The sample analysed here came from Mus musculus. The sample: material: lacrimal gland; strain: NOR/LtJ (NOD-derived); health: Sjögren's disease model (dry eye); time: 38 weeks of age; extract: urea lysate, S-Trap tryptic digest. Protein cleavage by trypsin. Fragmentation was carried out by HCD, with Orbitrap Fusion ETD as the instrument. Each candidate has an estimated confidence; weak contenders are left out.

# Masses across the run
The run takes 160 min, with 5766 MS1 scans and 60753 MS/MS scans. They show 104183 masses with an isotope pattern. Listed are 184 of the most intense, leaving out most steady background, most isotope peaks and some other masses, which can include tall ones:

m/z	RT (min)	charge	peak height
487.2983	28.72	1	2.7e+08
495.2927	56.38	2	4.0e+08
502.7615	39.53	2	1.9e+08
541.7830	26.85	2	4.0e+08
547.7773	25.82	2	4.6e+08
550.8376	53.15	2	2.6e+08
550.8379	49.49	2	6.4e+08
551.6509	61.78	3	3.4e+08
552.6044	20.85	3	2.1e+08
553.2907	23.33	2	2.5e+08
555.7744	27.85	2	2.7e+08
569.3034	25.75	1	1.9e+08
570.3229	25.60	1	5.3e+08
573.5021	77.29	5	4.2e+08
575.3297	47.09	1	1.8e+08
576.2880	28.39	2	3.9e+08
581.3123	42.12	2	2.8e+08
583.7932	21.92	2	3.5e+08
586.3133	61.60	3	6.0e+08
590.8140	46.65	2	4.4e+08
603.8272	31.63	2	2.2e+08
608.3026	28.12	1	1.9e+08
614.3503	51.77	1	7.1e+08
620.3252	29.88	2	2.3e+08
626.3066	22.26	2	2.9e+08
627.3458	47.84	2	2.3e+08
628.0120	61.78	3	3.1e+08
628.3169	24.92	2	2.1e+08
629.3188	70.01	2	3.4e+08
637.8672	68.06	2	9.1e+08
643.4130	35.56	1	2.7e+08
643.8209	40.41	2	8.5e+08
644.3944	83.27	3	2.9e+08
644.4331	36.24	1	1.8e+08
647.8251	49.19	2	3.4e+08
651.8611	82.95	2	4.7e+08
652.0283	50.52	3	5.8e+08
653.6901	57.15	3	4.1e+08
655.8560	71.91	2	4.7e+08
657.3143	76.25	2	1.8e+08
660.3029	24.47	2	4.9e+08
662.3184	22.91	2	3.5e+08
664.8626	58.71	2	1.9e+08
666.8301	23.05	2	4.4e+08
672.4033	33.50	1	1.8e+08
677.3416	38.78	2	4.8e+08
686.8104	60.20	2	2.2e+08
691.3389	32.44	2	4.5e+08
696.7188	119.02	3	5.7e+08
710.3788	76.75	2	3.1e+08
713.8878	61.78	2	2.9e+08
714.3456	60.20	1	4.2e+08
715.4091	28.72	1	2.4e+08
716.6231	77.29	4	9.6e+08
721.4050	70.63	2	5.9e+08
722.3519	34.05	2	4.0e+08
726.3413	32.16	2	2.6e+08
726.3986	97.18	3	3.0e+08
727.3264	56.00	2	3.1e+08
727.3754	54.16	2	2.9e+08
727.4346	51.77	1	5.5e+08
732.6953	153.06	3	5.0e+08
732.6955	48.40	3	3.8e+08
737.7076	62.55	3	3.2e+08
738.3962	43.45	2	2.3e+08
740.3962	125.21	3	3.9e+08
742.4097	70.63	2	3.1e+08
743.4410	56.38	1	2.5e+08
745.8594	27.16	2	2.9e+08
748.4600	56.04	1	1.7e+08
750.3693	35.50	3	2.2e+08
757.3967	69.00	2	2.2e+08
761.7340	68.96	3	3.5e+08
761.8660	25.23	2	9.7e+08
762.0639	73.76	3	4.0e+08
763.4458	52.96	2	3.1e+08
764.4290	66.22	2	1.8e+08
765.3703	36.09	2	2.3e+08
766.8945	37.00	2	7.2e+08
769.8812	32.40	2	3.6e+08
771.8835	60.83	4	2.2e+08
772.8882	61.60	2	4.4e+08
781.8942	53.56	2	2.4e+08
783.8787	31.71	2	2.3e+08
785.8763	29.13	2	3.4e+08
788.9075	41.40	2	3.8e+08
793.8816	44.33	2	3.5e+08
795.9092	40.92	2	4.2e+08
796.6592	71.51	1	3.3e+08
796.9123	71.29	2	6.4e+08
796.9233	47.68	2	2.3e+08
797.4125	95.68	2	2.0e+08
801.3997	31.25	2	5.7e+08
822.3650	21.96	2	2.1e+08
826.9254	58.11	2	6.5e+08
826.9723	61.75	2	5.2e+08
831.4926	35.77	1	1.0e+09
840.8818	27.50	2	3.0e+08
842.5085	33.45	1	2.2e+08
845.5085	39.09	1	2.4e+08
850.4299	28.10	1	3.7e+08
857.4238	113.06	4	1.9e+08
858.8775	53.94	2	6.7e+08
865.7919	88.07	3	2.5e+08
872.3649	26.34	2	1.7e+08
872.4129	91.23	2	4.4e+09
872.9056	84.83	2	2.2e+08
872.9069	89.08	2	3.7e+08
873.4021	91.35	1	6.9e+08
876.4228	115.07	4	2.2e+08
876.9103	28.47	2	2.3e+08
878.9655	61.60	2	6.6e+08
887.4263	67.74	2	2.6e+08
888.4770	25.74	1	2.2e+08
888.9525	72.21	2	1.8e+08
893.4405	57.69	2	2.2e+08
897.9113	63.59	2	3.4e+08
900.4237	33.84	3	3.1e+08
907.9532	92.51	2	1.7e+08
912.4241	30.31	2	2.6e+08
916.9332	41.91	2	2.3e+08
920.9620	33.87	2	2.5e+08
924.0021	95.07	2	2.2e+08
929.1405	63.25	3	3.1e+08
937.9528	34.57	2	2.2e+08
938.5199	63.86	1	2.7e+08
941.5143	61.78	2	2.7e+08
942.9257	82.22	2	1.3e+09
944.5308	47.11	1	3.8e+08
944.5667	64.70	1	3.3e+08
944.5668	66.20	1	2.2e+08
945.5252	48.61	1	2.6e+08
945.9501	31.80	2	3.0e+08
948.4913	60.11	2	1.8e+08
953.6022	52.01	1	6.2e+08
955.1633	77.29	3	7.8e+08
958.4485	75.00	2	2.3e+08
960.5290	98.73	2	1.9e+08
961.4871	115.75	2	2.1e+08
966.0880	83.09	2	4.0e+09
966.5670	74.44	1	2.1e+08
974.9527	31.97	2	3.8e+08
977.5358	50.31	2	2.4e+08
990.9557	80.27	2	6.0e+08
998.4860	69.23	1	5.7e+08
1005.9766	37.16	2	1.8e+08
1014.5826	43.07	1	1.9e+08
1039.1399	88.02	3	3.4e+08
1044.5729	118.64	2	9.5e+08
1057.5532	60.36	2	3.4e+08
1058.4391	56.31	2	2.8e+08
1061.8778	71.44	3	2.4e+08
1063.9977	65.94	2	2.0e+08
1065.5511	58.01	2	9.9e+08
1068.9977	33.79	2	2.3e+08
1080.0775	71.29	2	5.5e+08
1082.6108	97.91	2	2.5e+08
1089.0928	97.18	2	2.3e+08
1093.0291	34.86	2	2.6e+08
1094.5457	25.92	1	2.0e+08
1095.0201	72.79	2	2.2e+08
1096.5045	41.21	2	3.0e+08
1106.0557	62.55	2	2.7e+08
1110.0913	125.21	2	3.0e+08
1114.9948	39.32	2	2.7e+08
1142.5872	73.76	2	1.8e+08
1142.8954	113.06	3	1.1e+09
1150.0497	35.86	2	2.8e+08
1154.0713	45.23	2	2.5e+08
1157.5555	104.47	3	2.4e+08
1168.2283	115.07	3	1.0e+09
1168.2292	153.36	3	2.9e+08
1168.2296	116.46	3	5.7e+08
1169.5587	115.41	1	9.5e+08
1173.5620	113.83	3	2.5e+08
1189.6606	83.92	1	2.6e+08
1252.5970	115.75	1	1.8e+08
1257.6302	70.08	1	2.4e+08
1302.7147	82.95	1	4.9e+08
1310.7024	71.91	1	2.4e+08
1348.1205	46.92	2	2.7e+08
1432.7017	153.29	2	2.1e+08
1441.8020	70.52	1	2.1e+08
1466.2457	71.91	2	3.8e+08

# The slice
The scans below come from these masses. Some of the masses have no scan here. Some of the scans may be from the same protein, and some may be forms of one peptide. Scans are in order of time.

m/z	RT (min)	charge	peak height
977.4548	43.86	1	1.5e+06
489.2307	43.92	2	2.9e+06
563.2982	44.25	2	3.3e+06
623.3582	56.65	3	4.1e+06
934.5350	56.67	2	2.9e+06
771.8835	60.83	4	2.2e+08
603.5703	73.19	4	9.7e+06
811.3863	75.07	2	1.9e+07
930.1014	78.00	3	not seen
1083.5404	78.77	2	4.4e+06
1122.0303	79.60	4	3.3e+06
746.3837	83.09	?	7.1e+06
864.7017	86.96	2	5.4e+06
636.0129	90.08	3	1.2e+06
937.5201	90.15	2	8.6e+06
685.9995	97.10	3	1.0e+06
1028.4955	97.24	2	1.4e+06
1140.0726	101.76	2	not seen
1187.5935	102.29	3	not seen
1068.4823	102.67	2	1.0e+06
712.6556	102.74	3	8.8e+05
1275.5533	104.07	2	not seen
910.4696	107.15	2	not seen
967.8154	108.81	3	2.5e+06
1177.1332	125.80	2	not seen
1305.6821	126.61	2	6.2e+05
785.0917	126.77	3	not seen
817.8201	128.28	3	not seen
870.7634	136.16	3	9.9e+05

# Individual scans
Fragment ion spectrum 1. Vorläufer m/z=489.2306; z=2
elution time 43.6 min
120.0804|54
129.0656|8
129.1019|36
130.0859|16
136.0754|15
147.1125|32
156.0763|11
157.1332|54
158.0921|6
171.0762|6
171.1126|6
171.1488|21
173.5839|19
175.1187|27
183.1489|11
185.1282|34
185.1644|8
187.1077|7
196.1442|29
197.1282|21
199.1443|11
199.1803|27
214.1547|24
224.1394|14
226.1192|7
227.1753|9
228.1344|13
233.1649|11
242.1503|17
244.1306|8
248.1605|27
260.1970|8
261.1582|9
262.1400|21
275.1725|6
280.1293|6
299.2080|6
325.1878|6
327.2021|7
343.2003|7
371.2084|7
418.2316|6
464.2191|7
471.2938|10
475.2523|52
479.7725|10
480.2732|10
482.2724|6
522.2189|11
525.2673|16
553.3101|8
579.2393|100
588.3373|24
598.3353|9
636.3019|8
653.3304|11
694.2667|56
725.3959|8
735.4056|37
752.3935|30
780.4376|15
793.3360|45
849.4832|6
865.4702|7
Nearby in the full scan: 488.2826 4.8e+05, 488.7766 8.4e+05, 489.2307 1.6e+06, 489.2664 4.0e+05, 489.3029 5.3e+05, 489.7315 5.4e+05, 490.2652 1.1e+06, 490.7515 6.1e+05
What each peak is: a(2) 157.1332 | y(1)-NH3 158.0921 | y(1) 175.1187 | b(2) 185.1282 | y(4) 522.2189 | y(5) 579.2393 | y(6) 694.2667 | y(7) 793.3360
Call: ALVDGPC[+45.9877]TR
Match probability: 0.99
Another precursor seems to contribute: QIFLGGVDK, 2+, precursor 488.78. Ions: y(1) 147.1125 | b(2) 242.1503 | y(2) 262.1400 | y(4) 418.2316 | y(5) 475.2523 | y(6) 588.3373 | y(7) 735.4056

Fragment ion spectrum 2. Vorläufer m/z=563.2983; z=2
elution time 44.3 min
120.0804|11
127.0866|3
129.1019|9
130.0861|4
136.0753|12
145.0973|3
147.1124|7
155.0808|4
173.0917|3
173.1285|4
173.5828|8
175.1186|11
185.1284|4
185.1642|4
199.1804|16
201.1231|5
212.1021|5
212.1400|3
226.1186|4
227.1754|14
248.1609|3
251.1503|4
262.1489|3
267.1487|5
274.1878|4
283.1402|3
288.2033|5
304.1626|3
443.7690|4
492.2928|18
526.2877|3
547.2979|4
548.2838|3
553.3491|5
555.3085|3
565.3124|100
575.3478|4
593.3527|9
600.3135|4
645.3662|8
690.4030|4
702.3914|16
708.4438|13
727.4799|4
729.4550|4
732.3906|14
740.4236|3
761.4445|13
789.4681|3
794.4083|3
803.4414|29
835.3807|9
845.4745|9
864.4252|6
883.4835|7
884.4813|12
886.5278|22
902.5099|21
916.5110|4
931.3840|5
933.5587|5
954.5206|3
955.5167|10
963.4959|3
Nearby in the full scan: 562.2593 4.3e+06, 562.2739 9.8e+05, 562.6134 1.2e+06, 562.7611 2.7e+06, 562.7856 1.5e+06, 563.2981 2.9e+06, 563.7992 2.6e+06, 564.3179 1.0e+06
What each peak is: nothing assigned
Call: not identified

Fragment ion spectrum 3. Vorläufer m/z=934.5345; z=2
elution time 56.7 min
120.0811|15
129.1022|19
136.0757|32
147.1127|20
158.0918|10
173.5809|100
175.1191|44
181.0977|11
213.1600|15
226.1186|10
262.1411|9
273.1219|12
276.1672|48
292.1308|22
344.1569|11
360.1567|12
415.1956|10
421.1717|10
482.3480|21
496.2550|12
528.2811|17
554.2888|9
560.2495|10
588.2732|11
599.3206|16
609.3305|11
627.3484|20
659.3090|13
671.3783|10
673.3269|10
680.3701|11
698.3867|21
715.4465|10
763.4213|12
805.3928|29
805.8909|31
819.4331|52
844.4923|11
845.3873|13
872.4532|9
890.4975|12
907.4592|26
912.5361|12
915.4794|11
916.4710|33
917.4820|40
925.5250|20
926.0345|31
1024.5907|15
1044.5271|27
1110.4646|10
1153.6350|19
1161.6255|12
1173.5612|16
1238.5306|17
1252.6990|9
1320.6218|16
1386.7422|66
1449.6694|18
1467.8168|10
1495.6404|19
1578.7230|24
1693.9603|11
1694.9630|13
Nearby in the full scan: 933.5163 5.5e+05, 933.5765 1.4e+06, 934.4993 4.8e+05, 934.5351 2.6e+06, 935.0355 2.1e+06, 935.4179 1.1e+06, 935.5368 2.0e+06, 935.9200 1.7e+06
What each peak is: y(1)-NH3 158.0918 | y(1) 175.1191 | b(2) 213.1600 | b(4) 482.3480 | y(6) 715.4465 | y(13)-NH3++ 763.4213 | y(7) 844.4923 | parent-H2O++ 925.5250 | parent-NH3++ 926.0345 | b(9) 1024.5907 | b(10) 1153.6350 | y(10) 1161.6255 | b(11) 1252.6990 | y(12) 1386.7422 | b(13) 1467.8168 | b(15) 1693.9603 | b(15) iso1 1694.9630
Call: VLLRPQTSEEVSQILR
Match probability: 0.90

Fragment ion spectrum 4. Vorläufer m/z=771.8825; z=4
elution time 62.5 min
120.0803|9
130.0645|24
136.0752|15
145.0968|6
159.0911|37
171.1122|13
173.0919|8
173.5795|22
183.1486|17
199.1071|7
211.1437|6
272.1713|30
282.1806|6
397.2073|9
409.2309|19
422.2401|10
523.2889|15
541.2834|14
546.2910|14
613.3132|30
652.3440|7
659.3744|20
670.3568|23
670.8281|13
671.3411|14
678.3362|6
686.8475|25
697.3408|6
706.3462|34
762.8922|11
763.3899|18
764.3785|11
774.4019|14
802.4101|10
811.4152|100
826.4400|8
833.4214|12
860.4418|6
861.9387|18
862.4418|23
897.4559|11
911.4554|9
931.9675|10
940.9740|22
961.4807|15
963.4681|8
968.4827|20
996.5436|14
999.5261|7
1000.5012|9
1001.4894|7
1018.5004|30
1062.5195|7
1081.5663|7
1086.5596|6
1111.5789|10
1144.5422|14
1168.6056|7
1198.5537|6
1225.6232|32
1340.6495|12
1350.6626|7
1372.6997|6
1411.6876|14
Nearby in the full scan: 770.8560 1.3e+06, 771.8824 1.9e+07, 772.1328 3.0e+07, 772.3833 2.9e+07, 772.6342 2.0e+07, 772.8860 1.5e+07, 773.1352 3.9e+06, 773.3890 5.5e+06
What each peak is: nothing assigned
Call: no reliable match

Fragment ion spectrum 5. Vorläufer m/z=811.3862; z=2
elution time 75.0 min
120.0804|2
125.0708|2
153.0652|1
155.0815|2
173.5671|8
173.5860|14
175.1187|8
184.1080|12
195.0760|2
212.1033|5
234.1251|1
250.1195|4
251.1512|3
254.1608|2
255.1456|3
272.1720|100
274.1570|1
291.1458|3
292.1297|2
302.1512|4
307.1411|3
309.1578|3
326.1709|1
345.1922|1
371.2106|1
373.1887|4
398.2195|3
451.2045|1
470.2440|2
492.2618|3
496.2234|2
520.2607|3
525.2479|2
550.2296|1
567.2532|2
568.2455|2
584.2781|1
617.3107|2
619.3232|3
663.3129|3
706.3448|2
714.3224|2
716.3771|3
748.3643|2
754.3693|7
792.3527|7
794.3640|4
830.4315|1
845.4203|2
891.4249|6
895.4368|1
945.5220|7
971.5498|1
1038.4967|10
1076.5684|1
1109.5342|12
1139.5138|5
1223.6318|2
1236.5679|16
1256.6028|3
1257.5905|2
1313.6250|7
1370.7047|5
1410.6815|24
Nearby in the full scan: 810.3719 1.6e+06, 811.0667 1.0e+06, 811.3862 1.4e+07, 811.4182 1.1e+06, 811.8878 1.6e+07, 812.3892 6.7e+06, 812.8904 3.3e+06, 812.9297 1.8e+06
What each peak is: imm. F 120.0804 | int. PG 155.0815 | y(1) 175.1187 | a(2) 184.1080 | b(2)-NH3 195.0760 | b(2) 212.1033 | y(2)-H2O 254.1608 | y(2)-NH3 255.1456 | y(2) 272.1720 | b(3)-H2O 291.1458 | b(3)-NH3 292.1297 | int. PGF 302.1512 | b(3) 309.1578 | int. PGFA 373.1887 | int. PPGFA 470.2440 | b(5)-NH3 496.2234 | int. PGFAF 520.2607 | b(6)-NH3 567.2532 | int. PPGFAF 617.3107 | int. PGFAFV 619.3232 | y(5) 663.3129 | b(7)-NH3 714.3224 | y(13)++ 754.3693 | y(6) 792.3527 | b(8) 830.4315 | y(7) 891.4249 | y(8) 1038.4967 | y(9) 1109.5342 | y(10) 1256.6028 | y(11) 1313.6250 | y(12) 1410.6815
Call: NPPGFAFVEFEDPR
Match probability: 0.99

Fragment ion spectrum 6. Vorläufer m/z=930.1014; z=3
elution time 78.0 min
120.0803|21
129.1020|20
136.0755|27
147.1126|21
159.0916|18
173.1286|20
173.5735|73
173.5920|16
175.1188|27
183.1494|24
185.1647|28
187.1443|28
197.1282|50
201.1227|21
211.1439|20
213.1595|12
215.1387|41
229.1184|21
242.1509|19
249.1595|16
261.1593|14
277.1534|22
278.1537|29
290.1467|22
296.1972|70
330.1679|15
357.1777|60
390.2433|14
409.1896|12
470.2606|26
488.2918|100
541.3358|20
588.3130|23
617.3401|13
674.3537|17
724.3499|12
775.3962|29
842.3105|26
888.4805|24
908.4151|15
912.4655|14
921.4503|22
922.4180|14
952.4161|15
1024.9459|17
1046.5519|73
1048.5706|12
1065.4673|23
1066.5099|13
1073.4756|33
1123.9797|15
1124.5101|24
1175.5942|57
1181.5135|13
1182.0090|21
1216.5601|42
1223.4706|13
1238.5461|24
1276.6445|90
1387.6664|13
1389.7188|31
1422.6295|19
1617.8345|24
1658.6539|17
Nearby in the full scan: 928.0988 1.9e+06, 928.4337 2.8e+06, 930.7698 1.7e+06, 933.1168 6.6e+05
What each peak is: imm. F 120.0803 | y(1)-H2O 129.1020 | y(1) 147.1126 | imm. W 159.0916 | a(2) 187.1443 | b(2)-H2O 197.1282 | b(2) 215.1387 | y(2) 278.1537 | b(3)-H2O 296.1972 | int. IDT 330.1679 | y(4) 488.2918 | y(17)++ 1024.9459 | y(8) 1065.4673 | y(18)++ 1073.4756 | y(19)++ 1123.9797 | y(20)++ 1181.5135 | y(20)++ iso1 1182.0090
Call: LTVIDTPGFGDHINNENC[+45.9877]WQPIMK
Match probability: 0.90

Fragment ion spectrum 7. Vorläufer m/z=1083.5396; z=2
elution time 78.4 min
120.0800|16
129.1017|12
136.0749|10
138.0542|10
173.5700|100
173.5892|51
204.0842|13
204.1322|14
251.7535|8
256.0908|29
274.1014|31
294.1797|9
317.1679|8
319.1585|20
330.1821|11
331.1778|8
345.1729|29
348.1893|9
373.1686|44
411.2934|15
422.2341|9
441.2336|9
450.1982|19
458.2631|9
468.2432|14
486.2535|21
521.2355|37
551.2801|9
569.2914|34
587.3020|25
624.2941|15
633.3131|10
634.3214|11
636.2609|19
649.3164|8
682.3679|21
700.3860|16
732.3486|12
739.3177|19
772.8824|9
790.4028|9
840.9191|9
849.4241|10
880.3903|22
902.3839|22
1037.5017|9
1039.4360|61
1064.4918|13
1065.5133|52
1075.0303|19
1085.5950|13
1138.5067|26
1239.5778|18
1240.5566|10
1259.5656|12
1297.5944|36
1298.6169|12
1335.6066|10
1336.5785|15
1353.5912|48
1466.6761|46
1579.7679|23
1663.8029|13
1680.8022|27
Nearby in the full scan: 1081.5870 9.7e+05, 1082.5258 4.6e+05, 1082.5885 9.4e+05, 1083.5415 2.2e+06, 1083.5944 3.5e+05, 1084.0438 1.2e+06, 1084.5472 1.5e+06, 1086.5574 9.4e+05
What each peak is: imm. F 120.0800 | y(1)-H2O 129.1017 | imm. Y 136.0749 | b(3)-H2O 256.0908 | b(3) 274.1014 | y(2) 294.1797 | a(4) 345.1729 | b(4) 373.1686 | y(3) 422.2341 | b(5)-H2O 468.2432 | b(5) 486.2535 | b(6)-H2O 569.2914 | b(6) 587.3020 | y(5) 624.2941 | b(7)-H2O 682.3679 | b(7) 700.3860 | y(6) 739.3177 | y(13)++ 790.4028 | y(14)++ 840.9191 | y(7) 902.3839 | y(8) 1039.4360 | parent-NH3++ 1075.0303 | y(9) 1138.5067 | y(10) 1239.5778 | y(11)-H2O 1335.6066 | y(11)-NH3 1336.5785 | y(11) 1353.5912 | y(12) 1466.6761 | y(13) 1579.7679 | y(14)-NH3 1663.8029 | y(14) 1680.8022
Call: GTDVITLLNTVHYDSDQFK
Match probability: 0.99

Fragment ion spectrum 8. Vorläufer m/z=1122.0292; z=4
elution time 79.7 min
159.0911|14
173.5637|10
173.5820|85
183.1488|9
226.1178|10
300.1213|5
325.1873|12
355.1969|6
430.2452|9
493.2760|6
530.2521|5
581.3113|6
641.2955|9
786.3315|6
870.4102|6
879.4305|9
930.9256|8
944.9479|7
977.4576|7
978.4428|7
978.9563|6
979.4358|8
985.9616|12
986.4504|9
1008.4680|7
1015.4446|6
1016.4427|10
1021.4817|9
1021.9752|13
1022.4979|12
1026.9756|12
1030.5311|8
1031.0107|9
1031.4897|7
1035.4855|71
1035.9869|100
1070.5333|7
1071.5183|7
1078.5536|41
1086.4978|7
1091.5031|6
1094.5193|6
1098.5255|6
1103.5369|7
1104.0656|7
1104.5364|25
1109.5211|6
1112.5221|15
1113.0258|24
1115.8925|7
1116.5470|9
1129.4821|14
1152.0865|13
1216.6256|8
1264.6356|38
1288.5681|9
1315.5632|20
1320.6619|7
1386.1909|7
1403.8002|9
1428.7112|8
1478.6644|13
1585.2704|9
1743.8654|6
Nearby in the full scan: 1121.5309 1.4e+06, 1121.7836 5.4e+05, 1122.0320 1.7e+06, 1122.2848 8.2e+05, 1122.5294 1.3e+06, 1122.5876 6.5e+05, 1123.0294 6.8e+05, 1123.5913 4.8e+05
What each peak is: imm. W 159.0911 | int. PDS 300.1213 | y(4) 581.3113 | b(7) 786.3315 | b(9) 1015.4446 | b(9) iso1 1016.4427 | y(18)++ 1078.5536 | b(10) 1129.4821 | y(19)++ 1152.0865 | y(21)++ 1264.6356 | b(23)-H2O++ 1288.5681 | b(11) 1315.5632 | y(23)++ 1386.1909 | y(27)++ 1585.2704
Call: HSGLC[+45.9877]LETQNWPDSVN[+0.9840]QPQFPPALLRPGEEYNHTTWFK as its M+1 isotope
Match probability: 0.45
Other candidates: HSGLC[+45.9877]LETQNWPDSVNQ[+0.9840]PQFPPALLRPGEEYNHTTWFK as its M+1 isotope (confidence 0.10); something unlisted (confidence 0.45)

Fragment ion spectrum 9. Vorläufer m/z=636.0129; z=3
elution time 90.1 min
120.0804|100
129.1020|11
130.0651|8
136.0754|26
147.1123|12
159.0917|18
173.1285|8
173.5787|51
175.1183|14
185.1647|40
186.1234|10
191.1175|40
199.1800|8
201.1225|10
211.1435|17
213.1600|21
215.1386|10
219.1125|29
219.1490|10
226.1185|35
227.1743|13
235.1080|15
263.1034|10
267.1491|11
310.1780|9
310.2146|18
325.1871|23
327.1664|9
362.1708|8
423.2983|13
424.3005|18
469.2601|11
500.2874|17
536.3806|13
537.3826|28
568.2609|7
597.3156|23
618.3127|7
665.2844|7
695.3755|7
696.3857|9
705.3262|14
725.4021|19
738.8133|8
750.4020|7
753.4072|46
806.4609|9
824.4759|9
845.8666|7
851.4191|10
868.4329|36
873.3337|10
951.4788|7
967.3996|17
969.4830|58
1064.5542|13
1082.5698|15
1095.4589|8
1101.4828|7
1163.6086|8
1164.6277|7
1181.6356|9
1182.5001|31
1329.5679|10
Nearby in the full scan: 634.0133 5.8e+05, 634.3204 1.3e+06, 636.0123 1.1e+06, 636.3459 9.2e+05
What each peak is: imm. F 120.0804 | imm. W 159.0917 | y(1) 175.1183 | a(2) 185.1647 | b(2) 213.1600 | int. LT 215.1386 | int. PQ 226.1185 | int. PQV 325.1871 | int. TPQ 327.1664 | y(3) 469.2601 | b(4) 500.2874 | y(4) 597.3156 | y(5) 696.3857 | b(6) 725.4021 | y(6) 753.4072 | b(7)-H2O 806.4609 | b(7) 824.4759 | y(7)-NH3 851.4191 | y(7) 868.4329 | y(8)-H2O 951.4788 | y(8) 969.4830 | y(9)-H2O 1064.5542 | y(9) 1082.5698 | y(10) 1181.6356
Call: VLWTPQVLTN[+0.9840]GVQFFR
Match probability: 0.99

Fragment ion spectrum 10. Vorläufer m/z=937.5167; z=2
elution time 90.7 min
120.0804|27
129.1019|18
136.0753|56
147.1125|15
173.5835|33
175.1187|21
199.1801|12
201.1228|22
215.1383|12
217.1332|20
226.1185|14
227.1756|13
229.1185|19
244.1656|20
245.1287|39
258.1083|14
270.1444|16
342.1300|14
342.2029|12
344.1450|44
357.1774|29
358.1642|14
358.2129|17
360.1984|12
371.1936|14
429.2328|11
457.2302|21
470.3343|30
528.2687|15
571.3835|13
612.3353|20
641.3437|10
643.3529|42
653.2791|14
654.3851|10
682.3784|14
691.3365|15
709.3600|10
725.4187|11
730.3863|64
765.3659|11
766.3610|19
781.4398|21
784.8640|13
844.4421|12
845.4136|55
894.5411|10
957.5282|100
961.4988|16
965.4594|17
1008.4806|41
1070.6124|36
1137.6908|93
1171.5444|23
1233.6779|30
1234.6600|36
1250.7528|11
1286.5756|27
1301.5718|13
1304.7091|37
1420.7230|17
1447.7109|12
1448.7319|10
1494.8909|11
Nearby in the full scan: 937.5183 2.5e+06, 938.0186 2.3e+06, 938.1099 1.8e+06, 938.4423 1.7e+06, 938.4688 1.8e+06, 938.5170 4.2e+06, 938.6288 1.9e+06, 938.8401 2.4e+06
What each peak is: y(1)-H2O 129.1019 | imm. Y 136.0753 | y(1) 147.1125 | a(2) 201.1228 | b(2) 229.1185 | int. DLL 342.2029 | b(3) 344.1450 | a(4) 429.2328 | b(4) 457.2302 | y(4) 470.3343 | y(5) 571.3835 | b(6) 641.3437 | y(9) 957.5282 | y(10) 1070.6124 | y(11) 1233.6779 | y(12) 1304.7091
Call: LDDLLAYLPSSDTPLLK
Match probability: 0.90
Another precursor seems to contribute: VEQIAAIAQELNELDYYDSPSVNAR, 3+, precursor 936.79. Ions: y(1) 175.1187 | b(3) 357.1774 | y(3) 360.1984 | b(6) 612.3353 | y(6) 643.3529 | b(7) 725.4187 | y(7) 730.3863 | y(8) 845.4136 | y(9) 1008.4806 | y(10) 1171.5444

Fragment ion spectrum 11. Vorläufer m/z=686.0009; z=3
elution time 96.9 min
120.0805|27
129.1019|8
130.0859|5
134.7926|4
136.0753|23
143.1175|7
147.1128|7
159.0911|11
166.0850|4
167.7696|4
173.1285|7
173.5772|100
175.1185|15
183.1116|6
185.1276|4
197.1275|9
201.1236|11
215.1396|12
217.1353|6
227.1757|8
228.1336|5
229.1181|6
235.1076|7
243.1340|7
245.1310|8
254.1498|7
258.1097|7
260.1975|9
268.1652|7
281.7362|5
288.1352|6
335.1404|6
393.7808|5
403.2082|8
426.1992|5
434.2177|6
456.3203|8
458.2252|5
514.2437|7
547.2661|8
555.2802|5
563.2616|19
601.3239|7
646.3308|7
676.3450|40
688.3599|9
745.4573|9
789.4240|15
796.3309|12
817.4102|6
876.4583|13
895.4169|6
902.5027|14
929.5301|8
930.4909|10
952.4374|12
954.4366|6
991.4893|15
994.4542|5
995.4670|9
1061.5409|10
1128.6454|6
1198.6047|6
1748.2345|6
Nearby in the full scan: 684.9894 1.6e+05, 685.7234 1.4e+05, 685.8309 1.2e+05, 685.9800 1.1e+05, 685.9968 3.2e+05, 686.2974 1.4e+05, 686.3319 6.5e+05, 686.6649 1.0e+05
What each peak is: imm. F 120.0805 | imm. Y 136.0753 | y(1) 175.1185 | y(3) 434.2177 | y(4) 563.2616 | y(5) 676.3450 | y(6) 789.4240 | b(7) 796.3309 | y(7) 876.4583 | b(8) 895.4169 | b(9) 952.4374 | y(8) 991.4893
Call: APMEFGYVGIDSILEQMR
Match probability: 0.99

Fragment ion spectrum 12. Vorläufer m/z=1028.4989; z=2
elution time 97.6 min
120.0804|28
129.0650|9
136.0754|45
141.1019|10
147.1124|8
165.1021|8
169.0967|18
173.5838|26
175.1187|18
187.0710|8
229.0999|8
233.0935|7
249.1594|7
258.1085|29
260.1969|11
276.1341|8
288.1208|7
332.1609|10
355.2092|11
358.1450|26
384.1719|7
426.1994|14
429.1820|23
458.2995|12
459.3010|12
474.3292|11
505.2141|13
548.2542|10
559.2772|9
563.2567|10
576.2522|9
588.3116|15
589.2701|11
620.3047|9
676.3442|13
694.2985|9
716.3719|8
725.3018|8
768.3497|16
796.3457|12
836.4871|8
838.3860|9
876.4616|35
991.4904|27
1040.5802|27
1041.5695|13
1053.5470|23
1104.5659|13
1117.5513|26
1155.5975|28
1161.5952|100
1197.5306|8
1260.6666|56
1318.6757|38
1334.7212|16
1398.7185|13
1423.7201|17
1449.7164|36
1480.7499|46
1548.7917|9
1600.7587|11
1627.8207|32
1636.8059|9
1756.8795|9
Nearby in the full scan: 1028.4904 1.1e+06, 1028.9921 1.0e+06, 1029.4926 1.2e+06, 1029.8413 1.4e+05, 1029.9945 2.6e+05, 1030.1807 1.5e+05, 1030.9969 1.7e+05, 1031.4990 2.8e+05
The same neutral mass as scan 11, in a different charge state. Recurring here: scan 11's b(7), y(1), y(4), y(5), y(7) and y(8).
What each peak is: imm. F 120.0804 | imm. Y 136.0754 | a(2) 141.1019 | b(2) 169.0967 | y(1) 175.1187 | int. PM 229.0999 | int. EQ 258.1085 | int. PME 358.1450 | b(4) 429.1820 | int. PMEF 505.2141 | a(5) 548.2542 | y(4) 563.2567 | b(5) 576.2522 | y(5) 676.3442 | int. PMEFGY 725.3018 | b(7) 796.3457 | y(7) 876.4616 | y(8) 991.4904 | y(9) 1104.5659 | y(10) 1161.5952 | y(11) 1260.6666 | y(12) 1423.7201 | y(13) 1480.7499 | y(14) 1627.8207 | y(15) 1756.8795
Call: APMEFGYVGIDSILEQMR
Match probability: 0.99

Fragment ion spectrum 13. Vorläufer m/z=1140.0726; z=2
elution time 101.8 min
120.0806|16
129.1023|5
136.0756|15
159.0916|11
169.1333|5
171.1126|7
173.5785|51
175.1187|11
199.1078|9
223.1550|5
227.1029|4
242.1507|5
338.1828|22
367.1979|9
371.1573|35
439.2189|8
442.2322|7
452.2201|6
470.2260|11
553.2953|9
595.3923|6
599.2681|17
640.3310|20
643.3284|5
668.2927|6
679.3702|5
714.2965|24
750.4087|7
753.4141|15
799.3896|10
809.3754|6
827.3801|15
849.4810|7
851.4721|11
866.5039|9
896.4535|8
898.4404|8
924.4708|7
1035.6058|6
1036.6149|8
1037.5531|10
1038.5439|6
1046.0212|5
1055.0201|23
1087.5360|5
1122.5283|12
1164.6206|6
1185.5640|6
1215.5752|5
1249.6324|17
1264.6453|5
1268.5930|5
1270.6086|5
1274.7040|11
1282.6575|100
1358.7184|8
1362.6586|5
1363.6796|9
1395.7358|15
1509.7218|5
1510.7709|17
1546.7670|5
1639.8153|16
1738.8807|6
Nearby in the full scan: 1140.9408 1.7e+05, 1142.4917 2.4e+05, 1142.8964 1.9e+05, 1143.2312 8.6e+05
What each peak is: y(1)-H2O 129.1023 | imm. Y 136.0756 | b(2) 171.1126 | y(3) 367.1979 | int. PTGD 371.1573 | int. PTGDV 470.2260 | y(5) 553.2953 | int. PTGDVE 599.2681 | b(7) 640.3310 | int. PC[+45.9877]GLLL 643.3284 | y(7) 753.4141 | y(8)-NH3 849.4810 | y(8) 866.5039 | y(10) 1036.6149 | y(20)-H2O++ 1046.0212 | y(20)++ 1055.0201 | y(12)-H2O 1264.6453 | y(12) 1282.6575 | y(13) 1395.7358 | y(14) 1510.7709 | b(16) 1639.8153 | y(16) 1738.8807
Call: AVPTGDVEDLPC[+45.9877]GLLLSSVGYK
Match probability: 0.99

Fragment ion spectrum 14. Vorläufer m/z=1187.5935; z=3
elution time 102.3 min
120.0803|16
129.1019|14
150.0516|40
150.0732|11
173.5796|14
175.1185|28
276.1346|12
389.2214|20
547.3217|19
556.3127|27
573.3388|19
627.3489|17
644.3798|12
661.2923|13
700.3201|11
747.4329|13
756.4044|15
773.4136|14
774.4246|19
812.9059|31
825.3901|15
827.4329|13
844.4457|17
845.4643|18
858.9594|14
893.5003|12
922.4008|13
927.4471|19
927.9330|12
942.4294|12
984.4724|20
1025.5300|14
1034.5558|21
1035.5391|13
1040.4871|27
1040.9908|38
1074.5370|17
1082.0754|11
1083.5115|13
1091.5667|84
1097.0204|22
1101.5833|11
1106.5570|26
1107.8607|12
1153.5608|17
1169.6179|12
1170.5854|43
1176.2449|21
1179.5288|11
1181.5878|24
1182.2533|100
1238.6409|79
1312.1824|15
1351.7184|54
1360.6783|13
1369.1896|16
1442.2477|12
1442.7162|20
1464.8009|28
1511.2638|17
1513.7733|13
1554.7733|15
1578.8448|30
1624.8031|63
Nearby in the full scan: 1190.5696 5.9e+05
What each peak is: imm. F 120.0803 | y(1) 175.1185 | y(5) 547.3217 | b(6)-NH3 661.2923 | b(12)++ 700.3201 | y(7) 747.4329 | b(7) 825.3901 | b(8)-NH3 922.4008 | y(10) 1034.5558 | y(11)-NH3 1074.5370 | y(11) 1091.5667 | b(19)-NH3++ 1097.0204 | y(30)+++ 1106.5570 | b(20)-NH3++ 1153.5608 | parent-H2O+++ 1181.5878 | y(12) 1238.6409 | y(13) 1351.7184 | y(14) 1464.8009 | y(15) 1578.8448
Call: QDPLSHFNMDTLLMTTHNLLFGGTETVGTTLR
Match probability: 0.90

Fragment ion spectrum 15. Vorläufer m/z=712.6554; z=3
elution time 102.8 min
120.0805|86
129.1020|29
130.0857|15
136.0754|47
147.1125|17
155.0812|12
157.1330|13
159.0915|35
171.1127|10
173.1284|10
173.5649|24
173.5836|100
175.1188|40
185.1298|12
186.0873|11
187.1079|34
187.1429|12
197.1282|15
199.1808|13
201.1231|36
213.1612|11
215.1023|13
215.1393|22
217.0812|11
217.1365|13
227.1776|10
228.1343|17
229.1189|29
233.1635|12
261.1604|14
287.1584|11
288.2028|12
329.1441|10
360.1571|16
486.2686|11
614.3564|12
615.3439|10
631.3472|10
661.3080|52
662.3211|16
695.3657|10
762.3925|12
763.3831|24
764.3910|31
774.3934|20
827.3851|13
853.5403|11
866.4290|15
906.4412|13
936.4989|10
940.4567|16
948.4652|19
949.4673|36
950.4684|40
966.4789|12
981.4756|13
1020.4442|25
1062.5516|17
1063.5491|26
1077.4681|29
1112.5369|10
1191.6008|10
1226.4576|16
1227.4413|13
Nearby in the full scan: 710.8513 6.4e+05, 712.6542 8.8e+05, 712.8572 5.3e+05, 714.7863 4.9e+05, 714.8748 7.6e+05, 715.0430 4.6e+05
What each peak is: imm. W 159.0915 | y(1) 175.1188 | a(2) 187.1079 | b(2) 215.1023 | int. GGI 228.1343 | b(4) 329.1441 | y(5) 661.3080 | y(6) 774.3934 | y(8) 1020.4442 | y(9) 1077.4681 | y(10) 1226.4576
Call: DVGGIVLANAC[+45.9877]GPC[+45.9877]IGQWDR
Match probability: 0.90

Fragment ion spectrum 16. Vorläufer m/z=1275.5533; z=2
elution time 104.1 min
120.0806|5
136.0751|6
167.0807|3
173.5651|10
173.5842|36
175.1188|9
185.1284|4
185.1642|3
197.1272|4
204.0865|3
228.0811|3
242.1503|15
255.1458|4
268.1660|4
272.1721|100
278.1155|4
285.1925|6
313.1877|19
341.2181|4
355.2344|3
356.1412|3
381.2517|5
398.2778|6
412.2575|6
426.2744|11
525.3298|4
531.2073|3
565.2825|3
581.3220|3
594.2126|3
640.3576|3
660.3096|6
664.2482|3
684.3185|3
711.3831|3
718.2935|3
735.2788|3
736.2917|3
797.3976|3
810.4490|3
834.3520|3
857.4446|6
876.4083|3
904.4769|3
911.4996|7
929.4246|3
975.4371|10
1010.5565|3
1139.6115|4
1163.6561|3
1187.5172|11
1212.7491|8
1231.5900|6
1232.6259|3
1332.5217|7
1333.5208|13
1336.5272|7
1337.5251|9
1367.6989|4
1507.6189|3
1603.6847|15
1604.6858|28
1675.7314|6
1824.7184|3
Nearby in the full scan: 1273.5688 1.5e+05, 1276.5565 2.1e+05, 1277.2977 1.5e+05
What each peak is: y(1) 175.1188 | b(2) 185.1284 | b(3) 242.1503 | y(2)-NH3 255.1458 | int. PGL 268.1660 | y(2) 272.1721 | a(4) 285.1925 | b(4) 313.1877 | int. GALV 341.2181 | int. LGAL 355.2344 | a(5) 398.2778 | b(5) 426.2744 | b(6) 525.3298 | b(7) 640.3576 | y(5) 660.3096 | b(9) 876.4083 | b(10)-H2O 929.4246 | y(7) 975.4371 | y(9) 1187.5172 | y(10) 1336.5272 | y(10) iso1 1337.5251 | y(13) 1603.6847
Call: ALGALVDSC[+45.9877]APGLC[+45.9877]PDWESWDPR
Match probability: 0.99

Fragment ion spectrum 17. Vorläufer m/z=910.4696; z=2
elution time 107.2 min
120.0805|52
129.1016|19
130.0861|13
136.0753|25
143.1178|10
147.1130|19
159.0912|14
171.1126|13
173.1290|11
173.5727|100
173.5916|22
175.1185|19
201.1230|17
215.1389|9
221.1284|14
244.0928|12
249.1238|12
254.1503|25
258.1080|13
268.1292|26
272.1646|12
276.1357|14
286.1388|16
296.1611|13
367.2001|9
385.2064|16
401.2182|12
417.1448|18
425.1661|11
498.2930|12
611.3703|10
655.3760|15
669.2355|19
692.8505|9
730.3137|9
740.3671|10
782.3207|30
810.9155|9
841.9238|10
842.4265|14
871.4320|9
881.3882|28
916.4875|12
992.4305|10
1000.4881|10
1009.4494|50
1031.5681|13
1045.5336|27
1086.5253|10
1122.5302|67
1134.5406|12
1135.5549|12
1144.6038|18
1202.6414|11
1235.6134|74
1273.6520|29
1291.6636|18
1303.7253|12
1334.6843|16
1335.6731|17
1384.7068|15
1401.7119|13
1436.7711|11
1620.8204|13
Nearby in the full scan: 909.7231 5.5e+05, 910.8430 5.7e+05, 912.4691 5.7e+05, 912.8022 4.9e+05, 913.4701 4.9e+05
What each peak is: a(2) 173.1290 | y(1) 175.1185 | b(2) 201.1230 | int. TPS-H2O 268.1292 | int. TPS 286.1388 | b(4)-H2O 367.2001 | b(4) 385.2064 | y(3) 425.1661 | int. PSTVL 498.2930 | y(5) 669.2355 | y(6) 782.3207 | y(7) 881.3882 | y(8)-NH3 992.4305 | y(8) 1009.4494 | y(9) 1122.5302 | y(10) 1235.6134 | y(11) 1334.6843
Call: VTPSTVLLQVLEDTC[+45.9877]R
Match probability: 0.99

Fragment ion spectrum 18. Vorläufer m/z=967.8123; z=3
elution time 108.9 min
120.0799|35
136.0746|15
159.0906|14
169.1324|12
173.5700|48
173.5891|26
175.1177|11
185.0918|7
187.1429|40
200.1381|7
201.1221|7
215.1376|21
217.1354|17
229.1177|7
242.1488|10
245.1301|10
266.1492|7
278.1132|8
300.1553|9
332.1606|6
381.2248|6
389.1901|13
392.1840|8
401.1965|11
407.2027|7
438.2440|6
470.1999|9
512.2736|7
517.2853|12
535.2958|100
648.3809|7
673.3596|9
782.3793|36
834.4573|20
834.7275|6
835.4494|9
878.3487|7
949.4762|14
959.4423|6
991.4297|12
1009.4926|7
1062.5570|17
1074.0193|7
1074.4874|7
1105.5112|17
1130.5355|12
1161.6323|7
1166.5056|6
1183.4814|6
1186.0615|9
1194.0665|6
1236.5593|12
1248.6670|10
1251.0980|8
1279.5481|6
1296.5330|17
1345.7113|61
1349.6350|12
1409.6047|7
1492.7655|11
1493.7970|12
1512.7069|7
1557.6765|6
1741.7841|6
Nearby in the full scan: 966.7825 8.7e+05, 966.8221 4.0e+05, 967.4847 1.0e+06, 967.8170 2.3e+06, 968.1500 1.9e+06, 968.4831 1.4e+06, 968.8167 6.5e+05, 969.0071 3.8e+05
What each peak is: imm. F 120.0799 | imm. Y 136.0746 | imm. W 159.0906 | int. SP 185.0918 | int. LD-CO 201.1221 | a(2) 217.1354 | int. LD 229.1177 | b(2) 245.1301 | int. YN 278.1132 | b(3) 332.1606 | y(3) 381.2248 | int. PGPH 389.1901 | y(4) 438.2440 | int. PWGE 470.1999 | y(5) 535.2958 | y(6) 648.3809 | y(12)++ 673.3596 | y(7) 834.4573 | y(8) 949.4762 | y(9) 1062.5570 | y(10) 1161.6323 | y(11) 1248.6670 | b(11) 1296.5330 | y(12) 1345.7113 | b(12) 1409.6047 | y(13) 1492.7655
Call: IMSSPWGEMYNIFPSVLDWIPGPHK
Match probability: 0.99
Another precursor seems to contribute: TLADLQLEYLDLYLMHWPYAFER, 3+, precursor 967.48. Ions: y(1) 175.1177 | b(2) 215.1376 | y(6) 782.3793 | y(8) 1105.5112 | y(9) 1236.5593 | y(10) 1349.6350 | y(11) 1512.7069

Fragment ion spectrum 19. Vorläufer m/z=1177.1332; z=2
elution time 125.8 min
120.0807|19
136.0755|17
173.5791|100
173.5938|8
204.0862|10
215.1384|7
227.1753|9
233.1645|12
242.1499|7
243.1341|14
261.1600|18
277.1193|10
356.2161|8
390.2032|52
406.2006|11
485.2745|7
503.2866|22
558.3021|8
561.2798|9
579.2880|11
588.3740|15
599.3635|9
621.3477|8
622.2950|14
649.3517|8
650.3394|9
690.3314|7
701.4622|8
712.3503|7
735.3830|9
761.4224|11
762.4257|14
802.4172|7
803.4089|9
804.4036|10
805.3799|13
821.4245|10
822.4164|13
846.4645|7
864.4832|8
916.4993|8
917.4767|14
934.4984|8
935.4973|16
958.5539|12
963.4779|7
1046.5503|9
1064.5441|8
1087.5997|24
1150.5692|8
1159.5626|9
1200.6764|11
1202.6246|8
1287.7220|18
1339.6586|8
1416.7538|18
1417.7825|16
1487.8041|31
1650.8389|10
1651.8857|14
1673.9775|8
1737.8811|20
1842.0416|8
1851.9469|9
What each peak is: imm. F 120.0807 | imm. Y 136.0755 | a(2) 233.1645 | b(2) 261.1600 | int. ELL 356.2161 | b(3) 390.2032 | b(4)-H2O 485.2745 | b(4) 503.2866 | y(5) 588.3740 | y(6) 701.4622 | y(13)-H2O++ 735.3830 | y(16)-NH3++ 917.4767 | y(8) 958.5539 | y(9) 1087.5997 | y(10) 1200.6764 | y(11) 1287.7220 | y(12) 1416.7538 | y(13) 1487.8041 | y(14) 1650.8389 | y(15) 1737.8811
Call: LFELLSYAESIEEQLNTLLK
Match probability: 0.99

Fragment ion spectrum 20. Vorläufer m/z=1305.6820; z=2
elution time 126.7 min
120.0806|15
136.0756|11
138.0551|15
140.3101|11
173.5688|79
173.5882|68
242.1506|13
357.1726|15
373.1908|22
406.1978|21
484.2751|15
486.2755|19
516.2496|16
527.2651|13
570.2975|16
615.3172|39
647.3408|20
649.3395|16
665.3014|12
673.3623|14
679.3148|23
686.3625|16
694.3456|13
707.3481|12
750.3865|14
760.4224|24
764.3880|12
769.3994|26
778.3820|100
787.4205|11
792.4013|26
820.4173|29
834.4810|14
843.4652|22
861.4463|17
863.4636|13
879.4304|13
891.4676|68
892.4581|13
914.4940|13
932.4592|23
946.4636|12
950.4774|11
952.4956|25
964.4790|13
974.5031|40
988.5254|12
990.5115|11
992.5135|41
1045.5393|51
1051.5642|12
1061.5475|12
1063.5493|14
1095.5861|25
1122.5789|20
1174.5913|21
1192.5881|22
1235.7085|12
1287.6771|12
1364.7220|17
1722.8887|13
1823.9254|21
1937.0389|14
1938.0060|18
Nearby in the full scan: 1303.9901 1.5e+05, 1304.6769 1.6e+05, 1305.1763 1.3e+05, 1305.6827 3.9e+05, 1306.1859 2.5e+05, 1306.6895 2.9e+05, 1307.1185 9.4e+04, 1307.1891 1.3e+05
What each peak is: imm. Y 136.0756 | b(8) 787.4205 | y(8) 952.4956 | y(9) 1051.5642 | y(21)++ 1095.5861 | y(10) 1122.5789 | y(11) 1235.7085 | y(12) 1364.7220 | y(16) 1722.8887 | y(17) 1823.9254 | y(18) 1937.0389
Call: VGYTPGVLTDATAELAVSLLLTTC[+45.9877]R
Match probability: 0.90

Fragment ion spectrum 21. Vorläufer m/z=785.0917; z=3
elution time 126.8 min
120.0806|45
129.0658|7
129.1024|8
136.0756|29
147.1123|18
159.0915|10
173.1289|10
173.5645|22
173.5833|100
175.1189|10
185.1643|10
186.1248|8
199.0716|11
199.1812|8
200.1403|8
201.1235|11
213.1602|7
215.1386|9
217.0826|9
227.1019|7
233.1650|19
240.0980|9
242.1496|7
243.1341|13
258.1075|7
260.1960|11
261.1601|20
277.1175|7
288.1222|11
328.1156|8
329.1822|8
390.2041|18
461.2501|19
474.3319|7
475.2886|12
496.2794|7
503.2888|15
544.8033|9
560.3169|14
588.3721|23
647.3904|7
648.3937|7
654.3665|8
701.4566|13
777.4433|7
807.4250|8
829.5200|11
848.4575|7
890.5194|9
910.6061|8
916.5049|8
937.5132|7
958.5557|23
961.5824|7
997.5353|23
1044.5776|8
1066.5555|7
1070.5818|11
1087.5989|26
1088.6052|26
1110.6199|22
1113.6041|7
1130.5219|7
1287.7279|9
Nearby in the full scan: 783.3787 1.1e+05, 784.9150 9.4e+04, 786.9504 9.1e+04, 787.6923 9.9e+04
The same neutral mass as scan 19, in a different charge state. The peaks in common include that scan's b(2), b(3), b(4), y(5), y(6), y(8), y(9) and y(11).
What each peak is: imm. F 120.0806 | y(1)-H2O 129.1024 | imm. Y 136.0756 | y(1) 147.1123 | a(2) 233.1650 | y(2) 260.1960 | b(2) 261.1601 | int. AES 288.1222 | int. LNT 329.1822 | b(3) 390.2041 | y(4) 474.3319 | b(4) 503.2888 | y(5) 588.3721 | y(6) 701.4566 | y(7) 829.5200 | b(7)-H2O 848.4575 | b(8) 937.5132 | y(8) 958.5557 | b(9) 1066.5555 | y(9)-NH3 1070.5818 | y(9) 1087.5989 | y(9) iso1 1088.6052 | y(11) 1287.7279
Call: LFELLSYAESIEEQLNTLLK
Match probability: 0.99

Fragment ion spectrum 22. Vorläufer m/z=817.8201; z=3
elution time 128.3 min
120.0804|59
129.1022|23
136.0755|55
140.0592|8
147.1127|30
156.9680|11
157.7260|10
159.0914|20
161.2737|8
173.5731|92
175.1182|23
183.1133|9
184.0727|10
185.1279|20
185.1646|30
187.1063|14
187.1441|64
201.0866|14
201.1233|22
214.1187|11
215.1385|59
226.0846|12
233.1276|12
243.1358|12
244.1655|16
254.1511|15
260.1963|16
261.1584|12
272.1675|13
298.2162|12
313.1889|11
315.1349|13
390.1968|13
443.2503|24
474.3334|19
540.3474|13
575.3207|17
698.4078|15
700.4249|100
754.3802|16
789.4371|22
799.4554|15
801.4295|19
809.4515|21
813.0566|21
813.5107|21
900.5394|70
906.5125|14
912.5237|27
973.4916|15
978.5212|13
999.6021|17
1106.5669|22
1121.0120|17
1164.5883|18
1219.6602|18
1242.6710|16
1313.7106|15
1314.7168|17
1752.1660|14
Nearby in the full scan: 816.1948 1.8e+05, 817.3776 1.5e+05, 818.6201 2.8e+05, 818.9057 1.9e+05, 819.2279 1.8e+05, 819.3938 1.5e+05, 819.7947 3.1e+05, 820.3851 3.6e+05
What each peak is: y(1)-H2O 129.1022 | y(1) 147.1127 | y(3)++ 187.1441 | b(2) 215.1385 | y(2) 260.1963 | b(4) 443.2503 | y(4) 474.3334 | y(6) 700.4249 | b(8) 799.4554 | y(7) 813.5107 | y(8) 900.5394 | y(9) 999.6021
Call: TLLDVVSALLLAENVSLPETLIK
Match probability: 0.90

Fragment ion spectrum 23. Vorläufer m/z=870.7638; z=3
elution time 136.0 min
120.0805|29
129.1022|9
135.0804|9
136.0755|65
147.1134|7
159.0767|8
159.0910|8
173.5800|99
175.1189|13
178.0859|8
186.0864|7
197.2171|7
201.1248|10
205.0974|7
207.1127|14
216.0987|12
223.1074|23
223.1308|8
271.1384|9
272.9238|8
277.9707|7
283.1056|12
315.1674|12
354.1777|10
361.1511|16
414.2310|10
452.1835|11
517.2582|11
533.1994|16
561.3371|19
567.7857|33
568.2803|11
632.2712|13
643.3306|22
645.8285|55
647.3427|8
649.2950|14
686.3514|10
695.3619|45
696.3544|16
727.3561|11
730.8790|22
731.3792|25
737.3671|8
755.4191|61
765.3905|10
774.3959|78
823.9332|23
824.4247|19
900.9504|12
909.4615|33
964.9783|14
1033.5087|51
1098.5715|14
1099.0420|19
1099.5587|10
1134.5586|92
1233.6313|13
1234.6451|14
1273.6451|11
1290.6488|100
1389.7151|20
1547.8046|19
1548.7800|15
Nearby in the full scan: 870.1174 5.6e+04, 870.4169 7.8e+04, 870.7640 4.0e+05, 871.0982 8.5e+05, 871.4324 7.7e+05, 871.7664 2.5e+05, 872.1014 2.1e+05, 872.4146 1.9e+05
What each peak is: imm. F 120.0805 | y(1) 147.1134 | b(10)++ 567.7857 | y(10)++ 645.8285 | y(11)-H2O++ 686.3514 | y(11)++ 695.3619 | y(6)-NH3 737.3671 | b(10) 1134.5586 | y(10) 1290.6488 | y(11) 1389.7151
Call: ELSDLVSIC[+45.9877]KSVQHRDFELSMK
Match probability: 0.60
Other candidates: something unlisted (confidence 0.40)

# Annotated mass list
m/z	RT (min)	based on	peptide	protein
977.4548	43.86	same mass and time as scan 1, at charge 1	ALVDGPC[+45.9877]TR	Rpl14
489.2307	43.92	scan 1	ALVDGPC[+45.9877]TR	Rpl14
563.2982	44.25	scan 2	unassigned	-
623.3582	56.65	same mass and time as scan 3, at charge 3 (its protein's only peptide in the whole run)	VLLRPQTSEEVSQILR	D2hgdh (rests on one peptide)
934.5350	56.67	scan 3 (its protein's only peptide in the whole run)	VLLRPQTSEEVSQILR	D2hgdh (rests on one peptide)
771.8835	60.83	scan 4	unassigned	-
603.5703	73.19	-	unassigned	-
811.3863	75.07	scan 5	NPPGFAFVEFEDPR	Srsf7 (or a close relative)
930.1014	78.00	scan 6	LTVIDTPGFGDHINNENC[+45.9877]WQPIMK	Septin9
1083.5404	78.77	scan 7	GTDVITLLNTVHYDSDQFK	Cyp2f2
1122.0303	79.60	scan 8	HSGLC[+45.9877]LETQNWPDSVN[+0.9840]QPQFPPALLRPGEEYNHTTWFK as its M+1 isotope (only a guess)	Galm, if the peptide is right
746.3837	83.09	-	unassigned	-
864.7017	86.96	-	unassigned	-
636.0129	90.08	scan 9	VLWTPQVLTN[+0.9840]GVQFFR	Galm
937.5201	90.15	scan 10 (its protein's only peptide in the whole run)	LDDLLAYLPSSDTPLLK	Cog1 (rests on one peptide)
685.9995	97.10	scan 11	APMEFGYVGIDSILEQMR	Septin9
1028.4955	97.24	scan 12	APMEFGYVGIDSILEQMR	Septin9
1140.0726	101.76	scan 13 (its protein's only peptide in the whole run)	AVPTGDVEDLPC[+45.9877]GLLLSSVGYK	Fdxr (rests on one peptide)
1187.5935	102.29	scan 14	QDPLSHFNMDTLLMTTHNLLFGGTETVGTTLR	Cyp2f2
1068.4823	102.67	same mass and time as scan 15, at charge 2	DVGGIVLANAC[+45.9877]GPC[+45.9877]IGQWDR	Aco2
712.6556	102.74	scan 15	DVGGIVLANAC[+45.9877]GPC[+45.9877]IGQWDR	Aco2
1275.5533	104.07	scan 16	ALGALVDSC[+45.9877]APGLC[+45.9877]PDWESWDPR	Flnb
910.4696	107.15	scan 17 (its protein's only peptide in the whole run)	VTPSTVLLQVLEDTC[+45.9877]R	Aspscr1 (rests on one peptide)
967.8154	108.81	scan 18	IMSSPWGEMYNIFPSVLDWIPGPHK	Cyp2f2
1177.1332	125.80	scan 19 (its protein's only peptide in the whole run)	LFELLSYAESIEEQLNTLLK	Mtpap (rests on one peptide)
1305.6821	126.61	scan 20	VGYTPGVLTDATAELAVSLLLTTC[+45.9877]R	Grhpr
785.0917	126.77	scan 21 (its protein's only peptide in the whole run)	LFELLSYAESIEEQLNTLLK	Mtpap (rests on one peptide)
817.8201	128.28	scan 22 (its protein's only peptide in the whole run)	TLLDVVSALLLAENVSLPETLIK	Utp20 (rests on one peptide)
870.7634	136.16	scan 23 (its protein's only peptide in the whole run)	ELSDLVSIC[+45.9877]KSVQHRDFELSMK (uncertain)	Plcl1, if the peptide is right (rests on one peptide)

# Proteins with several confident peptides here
- Scans 6, 11 and 12: 2 peptides of Septin-9 (Septin9, Q80UG5). These scans cover residues 270-287 and 356-379 of its 583 residues.
- Scans 7, 14 and 18: 3 peptides of Cytochrome P450 2F2 (Cyp2f2, P33267). These scans cover residues 208-232, 277-308 and 385-403 of its 491 residues.